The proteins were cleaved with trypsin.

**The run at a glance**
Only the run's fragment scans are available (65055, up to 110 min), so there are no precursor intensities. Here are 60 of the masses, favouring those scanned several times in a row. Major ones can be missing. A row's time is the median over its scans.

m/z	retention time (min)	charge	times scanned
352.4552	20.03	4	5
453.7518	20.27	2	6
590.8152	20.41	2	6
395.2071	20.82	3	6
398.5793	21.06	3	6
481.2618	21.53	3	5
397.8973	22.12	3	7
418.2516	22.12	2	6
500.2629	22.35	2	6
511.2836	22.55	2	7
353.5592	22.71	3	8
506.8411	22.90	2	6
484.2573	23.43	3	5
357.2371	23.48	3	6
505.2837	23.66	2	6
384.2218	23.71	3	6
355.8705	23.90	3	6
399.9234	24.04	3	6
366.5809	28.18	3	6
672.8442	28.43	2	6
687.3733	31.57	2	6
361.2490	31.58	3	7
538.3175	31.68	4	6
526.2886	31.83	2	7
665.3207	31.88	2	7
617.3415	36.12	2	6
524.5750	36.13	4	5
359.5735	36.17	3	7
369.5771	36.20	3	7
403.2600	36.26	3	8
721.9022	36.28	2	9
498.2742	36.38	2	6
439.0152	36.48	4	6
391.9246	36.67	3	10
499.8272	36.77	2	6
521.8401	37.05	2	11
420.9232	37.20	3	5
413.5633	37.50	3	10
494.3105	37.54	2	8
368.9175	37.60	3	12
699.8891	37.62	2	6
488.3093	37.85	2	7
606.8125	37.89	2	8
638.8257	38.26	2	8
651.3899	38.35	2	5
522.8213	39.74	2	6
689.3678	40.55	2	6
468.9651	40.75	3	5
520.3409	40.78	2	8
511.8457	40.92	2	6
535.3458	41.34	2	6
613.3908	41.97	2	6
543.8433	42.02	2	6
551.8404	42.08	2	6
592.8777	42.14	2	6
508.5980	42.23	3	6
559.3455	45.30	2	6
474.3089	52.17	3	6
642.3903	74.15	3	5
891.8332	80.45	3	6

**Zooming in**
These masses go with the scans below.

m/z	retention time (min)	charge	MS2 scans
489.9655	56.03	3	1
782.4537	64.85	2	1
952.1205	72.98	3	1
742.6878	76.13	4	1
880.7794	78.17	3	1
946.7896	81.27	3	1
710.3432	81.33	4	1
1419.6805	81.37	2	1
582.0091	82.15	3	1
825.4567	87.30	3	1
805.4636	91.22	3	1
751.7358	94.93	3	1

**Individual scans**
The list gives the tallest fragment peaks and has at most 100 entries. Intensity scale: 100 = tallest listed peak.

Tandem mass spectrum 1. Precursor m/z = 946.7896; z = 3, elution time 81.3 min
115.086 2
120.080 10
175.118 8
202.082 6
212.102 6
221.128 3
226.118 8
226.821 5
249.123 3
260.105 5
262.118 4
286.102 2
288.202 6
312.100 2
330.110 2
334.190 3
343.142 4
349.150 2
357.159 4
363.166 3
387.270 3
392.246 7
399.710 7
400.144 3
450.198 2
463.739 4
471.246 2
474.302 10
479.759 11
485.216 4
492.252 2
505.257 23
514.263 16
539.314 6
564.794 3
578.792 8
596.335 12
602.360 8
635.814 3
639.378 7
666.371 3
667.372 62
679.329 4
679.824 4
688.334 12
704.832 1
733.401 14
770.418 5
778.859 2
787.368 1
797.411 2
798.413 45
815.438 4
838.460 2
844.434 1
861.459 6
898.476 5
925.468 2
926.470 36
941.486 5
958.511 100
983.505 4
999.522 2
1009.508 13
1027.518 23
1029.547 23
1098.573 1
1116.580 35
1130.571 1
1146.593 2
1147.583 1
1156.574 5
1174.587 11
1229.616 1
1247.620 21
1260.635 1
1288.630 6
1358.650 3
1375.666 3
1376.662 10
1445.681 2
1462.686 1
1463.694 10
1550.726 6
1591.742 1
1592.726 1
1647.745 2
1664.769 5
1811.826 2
Call: (tmtpro)-SFGAMQTFNSSEMSAPQMQSVLR (confidence 0.99)
Fragment matches:
- y8, 958.511
- b4, 667.372
- b5, 798.413
- b6, 926.470
- y10, 1116.580
- y9, 1029.547
- b7, 1027.518
- y11, 1247.620
- y6, 733.401
- b7-18, 1009.508
- b3, 596.335
- b8, 1174.587
- y8^2, 479.759
- F immonium, 120.080
- y4, 474.302
- y13, 1463.694
- y12, 1376.662
- internal PQ, 226.118
- y5, 602.360
- y1, 175.118
- b1, 392.246
- a4, 639.378
- b9, 1288.630
- y14, 1550.726
- y2, 288.202
- b2, 539.314
- internal NS, 202.082
- y7, 861.459
- internal MQ, 260.105
- y15, 1664.769
- a6, 898.476
- y8-17, 941.486
- b8-18, 1156.574
- a5, 770.418
- internal PQMQ, 485.216
- internal FN, 262.118
- internal PQM, 357.159
- y12-18^2, 679.824
- internal TF-28, 221.128
- b10, 1375.666
- internal TFN, 363.166
- internal TF, 249.123
- y3, 387.270
- internal FNS, 349.150
- a8, 1146.593
- y8-17^2, 471.246
- a7, 999.522
- y15-17, 1647.745
- internal TFNS, 450.198
- y16, 1811.826
- y10-18, 1098.573
- y7-17, 844.434
- y11-18, 1229.616
- b12, 1591.742
- b11, 1462.686
- a9, 1260.635

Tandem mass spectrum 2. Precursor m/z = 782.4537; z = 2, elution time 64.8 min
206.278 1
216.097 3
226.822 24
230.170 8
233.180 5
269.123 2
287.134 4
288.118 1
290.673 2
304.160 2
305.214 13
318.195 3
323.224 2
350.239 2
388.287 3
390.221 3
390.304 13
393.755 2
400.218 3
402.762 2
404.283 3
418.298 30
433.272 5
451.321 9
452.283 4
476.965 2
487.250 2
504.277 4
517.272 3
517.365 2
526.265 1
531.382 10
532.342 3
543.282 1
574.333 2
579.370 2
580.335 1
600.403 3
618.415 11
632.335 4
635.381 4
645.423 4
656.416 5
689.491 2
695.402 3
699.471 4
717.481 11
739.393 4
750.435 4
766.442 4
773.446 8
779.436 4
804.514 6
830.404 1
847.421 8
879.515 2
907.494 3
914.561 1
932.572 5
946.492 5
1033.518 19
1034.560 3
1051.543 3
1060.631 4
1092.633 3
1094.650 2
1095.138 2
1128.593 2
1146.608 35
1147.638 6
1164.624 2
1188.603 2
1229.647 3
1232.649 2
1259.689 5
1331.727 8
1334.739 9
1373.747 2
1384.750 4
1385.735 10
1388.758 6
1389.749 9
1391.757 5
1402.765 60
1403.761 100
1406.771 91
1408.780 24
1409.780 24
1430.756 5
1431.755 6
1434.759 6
Call: (tmtpro)-ILSVSQQSLER (confidence 0.99)
Fragment matches:
- y10, 1146.608
- b1, 418.298
- y9, 1033.518
- a1, 390.304
- cleaved tag, 305.214
- b4, 717.481
- b3, 618.415
- b2, 531.382
- prec-18^2, 773.446
- y7, 847.421
- b5, 804.514
- y8, 946.492
- b6, 932.572
- b7, 1060.631
- b4-18, 699.471
- y4, 504.277
- y2-17, 287.134
- y5, 632.335
- y3-17, 400.218
- b3-18, 600.403
- y2, 304.160
- a4, 689.491
- y10-18, 1128.593
- y4-17, 487.250
- b6-18, 914.561
- y7-17, 830.404

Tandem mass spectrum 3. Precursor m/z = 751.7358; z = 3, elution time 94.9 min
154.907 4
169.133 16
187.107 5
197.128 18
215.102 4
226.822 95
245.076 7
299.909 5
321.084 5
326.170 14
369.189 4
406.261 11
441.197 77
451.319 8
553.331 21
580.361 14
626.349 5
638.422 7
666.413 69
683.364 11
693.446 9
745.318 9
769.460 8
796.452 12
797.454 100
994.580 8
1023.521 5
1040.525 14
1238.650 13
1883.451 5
Call: (tmtpro)-TGYGLEDLFEMIEK(tmtpro) (confidence 0.90)
Fragment matches:
- y2, 580.361
- b7, 1040.525
- b5, 796.452
- b1, 406.261
- b4, 683.364
- y3, 693.446
- y1, 451.319
- b3, 626.349

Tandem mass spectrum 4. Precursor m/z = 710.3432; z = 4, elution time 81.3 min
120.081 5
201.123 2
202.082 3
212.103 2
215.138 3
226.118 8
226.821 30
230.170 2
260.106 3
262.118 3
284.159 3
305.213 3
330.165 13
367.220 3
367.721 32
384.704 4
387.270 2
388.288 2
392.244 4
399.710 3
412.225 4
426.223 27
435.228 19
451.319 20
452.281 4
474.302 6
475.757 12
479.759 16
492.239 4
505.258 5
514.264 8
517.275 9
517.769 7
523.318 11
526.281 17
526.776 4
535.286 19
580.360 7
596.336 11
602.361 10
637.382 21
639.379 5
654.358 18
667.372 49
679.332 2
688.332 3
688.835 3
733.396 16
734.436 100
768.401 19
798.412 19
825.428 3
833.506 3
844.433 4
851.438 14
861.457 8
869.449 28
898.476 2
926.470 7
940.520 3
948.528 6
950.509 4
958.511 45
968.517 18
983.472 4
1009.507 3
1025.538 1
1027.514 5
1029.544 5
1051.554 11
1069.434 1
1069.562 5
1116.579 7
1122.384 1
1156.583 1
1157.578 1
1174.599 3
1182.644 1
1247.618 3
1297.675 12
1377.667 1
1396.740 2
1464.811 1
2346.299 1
The same neutral mass as scan 1, at another charge and at about the same time. Shared peaks include scan 1's y5, y6, y7, y8, y8^2, y9, y10 and y11.
Call: (tmtpro)-SFGAMQTFNSSEMSAPQMQSVLR (confidence 0.99)
Fragment matches:
- b4, 667.372
- y8, 958.511
- b5, 798.412
- y8^2, 479.759
- y6, 733.396
- b3, 596.336
- y5, 602.361
- y7, 861.457
- b6, 926.470
- y10, 1116.579
- y4, 474.302
- F immonium, 120.081
- b7, 1027.514
- y9, 1029.544
- a4, 639.379
- b1, 392.244
- y7-17, 844.433
- y12^2, 688.835
- y11, 1247.618
- internal GAM, 260.106
- b7-18, 1009.507
- cleaved tag, 305.213
- a6, 898.476
- y3, 387.270
- b8-18 13C, 1157.578
- b8-18, 1156.583
Likely co-fragmented peptide: (tmtpro)-FAMNTVTLDVPGEK(tmtpro) (3+, m/z 710.73): y1 451.319, b2 523.318, y2 580.360, y3 637.382, b3 654.358, y4 734.436, b4 768.401, y5 833.506, b5 869.449, y6 948.528, b6 968.517, b7 1069.562, b8 1182.644, b9 1297.675, b10 1396.740

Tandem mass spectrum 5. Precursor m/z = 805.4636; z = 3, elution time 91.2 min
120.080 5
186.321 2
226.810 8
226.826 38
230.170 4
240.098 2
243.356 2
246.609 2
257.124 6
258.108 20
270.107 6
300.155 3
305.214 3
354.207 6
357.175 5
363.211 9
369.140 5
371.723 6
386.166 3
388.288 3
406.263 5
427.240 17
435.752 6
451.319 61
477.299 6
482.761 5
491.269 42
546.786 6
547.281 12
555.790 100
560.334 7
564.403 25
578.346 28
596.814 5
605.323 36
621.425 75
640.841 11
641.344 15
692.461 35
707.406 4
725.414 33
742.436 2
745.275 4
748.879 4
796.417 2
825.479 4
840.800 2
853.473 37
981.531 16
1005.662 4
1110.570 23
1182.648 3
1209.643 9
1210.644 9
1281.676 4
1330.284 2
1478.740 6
Call: (tmtpro)-TATFQQEVAESILAGIK(tmtpro) (confidence 0.99)
Fragment matches:
- y3, 621.425
- y1, 451.319
- b5, 853.473
- y4, 692.461
- b4, 725.414
- b3, 578.346
- y2, 564.403
- b7, 1110.570
- internal QE, 258.108
- b6, 981.531
- b8 13C, 1210.644
- b8, 1209.643
- b3-18, 560.334
- b2, 477.299
- internal QQ, 257.124
- b11-18, 1478.740
- b1, 406.263
- internal QEV, 357.175
- F immonium, 120.080
- y7, 1005.662
- b4-18, 707.406
- a5, 825.479
- internal QQE, 386.166
- cleaved tag, 305.214
- internal EVA, 300.155
- internal QE-18, 240.098

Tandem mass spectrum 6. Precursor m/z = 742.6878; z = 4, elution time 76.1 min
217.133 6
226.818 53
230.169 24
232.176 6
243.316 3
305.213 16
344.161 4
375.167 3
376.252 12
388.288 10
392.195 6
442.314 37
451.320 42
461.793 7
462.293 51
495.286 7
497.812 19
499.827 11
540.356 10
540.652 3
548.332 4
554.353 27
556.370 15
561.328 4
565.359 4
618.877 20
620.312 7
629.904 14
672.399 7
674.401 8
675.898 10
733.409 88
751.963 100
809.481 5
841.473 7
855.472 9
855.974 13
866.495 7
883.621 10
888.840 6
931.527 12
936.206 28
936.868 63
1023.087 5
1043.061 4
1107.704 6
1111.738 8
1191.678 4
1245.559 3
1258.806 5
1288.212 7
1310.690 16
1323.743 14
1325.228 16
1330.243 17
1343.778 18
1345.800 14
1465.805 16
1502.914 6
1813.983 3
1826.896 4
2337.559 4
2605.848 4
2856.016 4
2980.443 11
Call: (tmtpro)-AK(tmtpro)DALENDPFFLDK(tmtpro)K(tmtpro) (confidence 0.99)
Fragment matches:
- y7^2, 751.963
- b8^2, 733.409
- b3^2, 462.293
- y1, 451.320
- y2^2, 442.314
- b5^2, 554.353
- b6^2, 618.877
- b4^2, 497.812
- cleaved tag, 305.213
- b8, 1465.805
- y4^2, 556.370
- y5^2, 629.904
- b10^2 13C, 855.974
- b1, 376.252
- y3^2, 499.827
- y2, 883.621
- b7^2, 675.898
- b10^2, 855.472
- y4, 1111.738
- y9^2, 866.495
- y7, 1502.914
- internal PFF, 392.195
- b5, 1107.704
- y8^2, 809.481
- y12^2, 1023.087
- y5, 1258.806
- b13^2, 1043.061

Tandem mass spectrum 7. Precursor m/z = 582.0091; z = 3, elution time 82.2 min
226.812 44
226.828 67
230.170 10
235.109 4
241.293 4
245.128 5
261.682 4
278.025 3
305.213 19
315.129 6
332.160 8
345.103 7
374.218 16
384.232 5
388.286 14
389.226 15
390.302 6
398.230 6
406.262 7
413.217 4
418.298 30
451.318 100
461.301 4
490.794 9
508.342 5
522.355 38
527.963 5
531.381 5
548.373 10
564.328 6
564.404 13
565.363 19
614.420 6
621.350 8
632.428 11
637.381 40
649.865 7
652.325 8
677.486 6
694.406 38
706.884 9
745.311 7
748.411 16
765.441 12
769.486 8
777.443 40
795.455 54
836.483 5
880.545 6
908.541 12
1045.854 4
Call: (tmtpro)-LFETIAQDAK(tmtpro) (confidence 0.99)
Fragment matches:
- y1, 451.318
- b4, 795.455
- y3, 637.381
- b4-18, 777.443
- y2, 522.355
- b3, 694.406
- b1, 418.298
- b2, 565.363
- cleaved tag, 305.213
- y4-17, 748.411
- y4-18^2, 374.218
- b5, 908.541
- y4, 765.441
- a1, 390.302
- internal AQD, 315.129
- a5, 880.545
- y5, 836.483
- y2^2, 261.682

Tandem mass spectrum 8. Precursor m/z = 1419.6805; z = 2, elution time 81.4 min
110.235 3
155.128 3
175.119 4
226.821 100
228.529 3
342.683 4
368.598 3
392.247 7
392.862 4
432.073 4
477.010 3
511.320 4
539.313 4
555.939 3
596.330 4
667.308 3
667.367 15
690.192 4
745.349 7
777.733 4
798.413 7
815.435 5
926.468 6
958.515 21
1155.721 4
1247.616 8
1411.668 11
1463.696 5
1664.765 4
The same neutral mass as scan 1, in a different charge state and at about the same time. Shared peaks include that scan's b4, b5, b6, y1, y8, y11, y13 and y15.
Call: (tmtpro)-SFGAMQTFNSSEMSAPQMQSVLR (confidence 0.99)
Fragment matches:
- y8, 958.515
- b4, 667.367
- y11, 1247.616
- b1, 392.247
- b5, 798.413
- b6, 926.468
- y13, 1463.696
- b3, 596.330
- b2, 539.313
- y15, 1664.765
- y1, 175.119
- a2, 511.320

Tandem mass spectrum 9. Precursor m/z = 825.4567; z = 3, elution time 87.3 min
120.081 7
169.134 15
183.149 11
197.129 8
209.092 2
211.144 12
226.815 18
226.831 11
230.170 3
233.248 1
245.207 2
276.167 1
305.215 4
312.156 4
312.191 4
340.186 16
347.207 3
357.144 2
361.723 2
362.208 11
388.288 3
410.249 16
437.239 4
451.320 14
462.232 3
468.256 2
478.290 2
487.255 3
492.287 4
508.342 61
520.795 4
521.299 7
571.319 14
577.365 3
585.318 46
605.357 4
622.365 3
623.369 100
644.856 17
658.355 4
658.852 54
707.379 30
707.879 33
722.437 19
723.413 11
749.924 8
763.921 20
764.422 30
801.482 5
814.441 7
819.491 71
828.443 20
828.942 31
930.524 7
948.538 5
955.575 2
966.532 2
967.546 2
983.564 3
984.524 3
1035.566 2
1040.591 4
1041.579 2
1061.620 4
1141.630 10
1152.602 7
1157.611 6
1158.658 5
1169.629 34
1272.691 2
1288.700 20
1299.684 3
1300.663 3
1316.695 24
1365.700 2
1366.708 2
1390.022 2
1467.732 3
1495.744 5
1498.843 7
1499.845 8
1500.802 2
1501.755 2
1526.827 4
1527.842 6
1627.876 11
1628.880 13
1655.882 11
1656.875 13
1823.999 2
Call: (tmtpro)-RFDFLGEFPLEPVN(deam)GK(tmtpro) (confidence 0.99)
Fragment matches:
- y3, 623.369
- y5, 819.491
- y2, 508.342
- b8^2, 658.852
- b7^2, 585.318
- b7, 1169.629
- b9^2 13C, 707.879
- b11^2 13C, 828.942
- b10^2 13C, 764.422
- b9^2, 707.379
- b8, 1316.695
- b10^2, 763.921
- a8, 1288.700
- b11^2, 828.443
- y4, 722.437
- y9-17^2, 644.856
- internal PLE, 340.186
- y5^2, 410.249
- internal PV-28, 169.134
- y1, 451.320
- b11 13C, 1656.875
- a11 13C, 1628.880
- internal PL, 211.144
- b3, 723.413
- b11, 1655.882
- a11, 1627.876
- internal PL-28, 183.149
- b3^2, 362.208
- a7, 1141.630
- a10 13C, 1499.845
- internal PV, 197.129
- F immonium, 120.081
- y6-18, 930.524
- a10, 1498.843
- b7-17, 1152.602
- b10 13C, 1527.842
- y6, 948.538
- y3-18, 605.357
- b6^2, 520.795
- y7, 1061.620
- y3^2, 312.191
- cleaved tag, 305.215
- b10, 1526.827
- internal PVN(deam), 312.156
- b5^2, 492.287
- internal PLEP, 437.239
- b6, 1040.591
- internal EFPL, 487.255
- b5, 983.564
- a5, 955.575
- y4^2, 361.723
- b5-17, 966.532

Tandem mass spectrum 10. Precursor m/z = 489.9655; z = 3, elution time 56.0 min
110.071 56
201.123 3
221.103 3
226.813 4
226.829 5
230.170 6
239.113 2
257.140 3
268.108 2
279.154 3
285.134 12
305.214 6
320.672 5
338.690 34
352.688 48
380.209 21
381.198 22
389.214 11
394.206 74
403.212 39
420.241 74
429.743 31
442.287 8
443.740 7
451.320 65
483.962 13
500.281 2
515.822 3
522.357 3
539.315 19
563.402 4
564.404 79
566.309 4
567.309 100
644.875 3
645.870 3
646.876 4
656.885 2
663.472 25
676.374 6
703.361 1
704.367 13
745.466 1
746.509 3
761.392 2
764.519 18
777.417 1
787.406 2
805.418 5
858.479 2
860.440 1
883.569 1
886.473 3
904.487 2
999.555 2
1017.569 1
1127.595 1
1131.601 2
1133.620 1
Call: (tmtpro)-DFHTVIK(tmtpro) (confidence 0.99)
Fragment matches:
- b2, 567.309
- y2, 564.404
- b4-18^2, 394.206
- b1, 420.241
- y1, 451.320
- H immonium, 110.071
- b3^2, 352.688
- b4^2, 403.212
- y3, 663.472
- a2, 539.315
- y4, 764.519
- prec-18^3, 483.962
- b3, 704.367
- internal FH, 285.134
- y5-18^2, 442.287
- b5-18^2, 443.740
- cleaved tag, 305.214
- a3, 676.374
- b4, 805.418
- y4-18, 746.509
- b5-18, 886.473
- y6-18^2, 515.822
- internal TV, 201.123
- internal FH-28, 257.140
- internal HT-18, 221.103
- b6-18^2, 500.281
- internal HT, 239.113
- b6-18, 999.555
- b4-18, 787.406
- b5, 904.487
- a4, 777.417
- b6, 1017.569
- y5-18, 883.569

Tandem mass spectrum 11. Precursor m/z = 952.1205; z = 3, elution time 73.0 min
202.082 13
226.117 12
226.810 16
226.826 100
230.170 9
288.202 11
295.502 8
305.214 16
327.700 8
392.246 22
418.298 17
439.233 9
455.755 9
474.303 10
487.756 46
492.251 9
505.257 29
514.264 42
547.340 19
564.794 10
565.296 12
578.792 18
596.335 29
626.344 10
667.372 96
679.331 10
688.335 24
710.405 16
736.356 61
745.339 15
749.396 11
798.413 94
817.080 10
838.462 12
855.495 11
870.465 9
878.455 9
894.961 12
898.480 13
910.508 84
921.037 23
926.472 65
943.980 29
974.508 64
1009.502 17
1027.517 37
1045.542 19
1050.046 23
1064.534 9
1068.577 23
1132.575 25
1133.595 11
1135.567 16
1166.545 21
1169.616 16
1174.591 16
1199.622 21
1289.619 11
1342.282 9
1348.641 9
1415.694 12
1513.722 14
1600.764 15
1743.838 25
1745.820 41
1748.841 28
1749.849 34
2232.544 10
Against scan 1, the neutral mass is about 15.99 Da heavier. The peaks in common include that scan's b3, b4, b5, b6, b7, b8, y2 and y4. Moved by the same mass, divided by the ion's charge: that scan's y6 to 749.396, y8 to 974.508, y8^2 to 487.756, y9 to 1045.542, y10 to 1132.575.
Call: (tmtpro)-SFGAMQTFNSSEMSAPQM(ox)QSVLR (confidence 0.99)
Fragment matches:
- b4, 667.372
- b5, 798.413
- y8-64, 910.508
- b6, 926.472
- y8, 974.508
- y8^2, 487.756
- b7, 1027.517
- b3, 596.335
- y10, 1132.575
- y10-64, 1068.577
- b1, 392.246
- y11-64, 1199.622
- y9, 1045.542
- b7-18, 1009.502
- cleaved tag, 305.214
- b8, 1174.591
- a6, 898.480
- y13-64, 1415.694
- y6, 749.396
- y2, 288.202
- y4, 474.303
- y8-64^2, 455.755
- y7^2, 439.233

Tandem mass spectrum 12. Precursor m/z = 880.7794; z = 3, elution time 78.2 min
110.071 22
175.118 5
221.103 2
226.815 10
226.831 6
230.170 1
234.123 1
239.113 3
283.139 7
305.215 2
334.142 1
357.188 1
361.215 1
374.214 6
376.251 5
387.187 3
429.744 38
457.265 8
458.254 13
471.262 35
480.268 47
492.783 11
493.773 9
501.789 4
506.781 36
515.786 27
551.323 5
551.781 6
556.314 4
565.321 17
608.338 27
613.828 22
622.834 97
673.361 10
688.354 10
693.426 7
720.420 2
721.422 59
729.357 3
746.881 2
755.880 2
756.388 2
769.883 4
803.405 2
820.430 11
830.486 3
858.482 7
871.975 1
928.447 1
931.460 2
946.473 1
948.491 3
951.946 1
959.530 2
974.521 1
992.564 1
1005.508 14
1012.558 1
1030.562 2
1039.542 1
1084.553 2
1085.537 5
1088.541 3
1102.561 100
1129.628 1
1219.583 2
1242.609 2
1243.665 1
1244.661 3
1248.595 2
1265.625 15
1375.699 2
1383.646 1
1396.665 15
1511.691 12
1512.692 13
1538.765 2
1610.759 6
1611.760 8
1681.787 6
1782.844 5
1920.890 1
Call: (tmtpro)-ATMLHTAVDMYPGQFGEIGAAR (confidence 0.99)
Fragment matches:
- y11, 1102.561
- b9^2, 622.834
- b4, 721.422
- b6^2, 480.268
- b5^2, 429.744
- b7-18^2, 506.781
- b6-18^2, 471.262
- b7^2, 515.786
- b3, 608.338
- b9-18^2, 613.828
- H immonium, 110.071
- b8^2, 565.321
- y12, 1265.625
- y13, 1396.665
- y10, 1005.508
- y14 13C, 1512.692
- y14, 1511.691
- y8, 820.430
- y7, 673.361
- b10^2, 688.354
- y15 13C, 1611.760
- b5, 858.482
- internal PGQ, 283.139
- a4, 693.426
- y4, 374.214
- y15, 1610.759
- y11^2, 551.781
- y16, 1681.787
- b1, 376.251
- y1, 175.118
- y11-17, 1085.537
- y17, 1782.844
- b11^2, 769.883
- b8-18^2, 556.314
- internal HT, 239.113
- a5, 830.486
- b9, 1244.661
- y9, 948.491
- internal TAVD, 387.187
- y9-17, 931.460
- y12-17, 1248.595
- b6, 959.530
- cleaved tag, 305.215
- b10, 1375.699
- internal HT-18, 221.103
- y8-17, 803.405
- y11-18, 1084.553
- b7, 1030.562
- b11, 1538.765
- y18-17^2, 951.946
- b7-18, 1012.558
- b8, 1129.628
- internal FGE, 334.142
- y4-17, 357.188

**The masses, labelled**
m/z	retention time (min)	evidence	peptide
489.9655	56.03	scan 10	(tmtpro)-DFHTVIK(tmtpro)
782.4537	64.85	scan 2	(tmtpro)-ILSVSQQSLER
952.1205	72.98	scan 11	(tmtpro)-SFGAMQTFNSSEMSAPQM(ox)QSVLR
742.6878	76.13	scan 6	(tmtpro)-AK(tmtpro)DALENDPFFLDK(tmtpro)K(tmtpro)
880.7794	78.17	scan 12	(tmtpro)-ATMLHTAVDMYPGQFGEIGAAR
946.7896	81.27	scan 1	(tmtpro)-SFGAMQTFNSSEMSAPQMQSVLR
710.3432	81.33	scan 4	(tmtpro)-SFGAMQTFNSSEMSAPQMQSVLR
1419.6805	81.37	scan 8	(tmtpro)-SFGAMQTFNSSEMSAPQMQSVLR
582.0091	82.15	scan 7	(tmtpro)-LFETIAQDAK(tmtpro)
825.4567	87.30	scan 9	(tmtpro)-RFDFLGEFPLEPVN(deam)GK(tmtpro)
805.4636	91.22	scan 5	(tmtpro)-TATFQQEVAESILAGIK(tmtpro)
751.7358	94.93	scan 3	(tmtpro)-TGYGLEDLFEMIEK(tmtpro)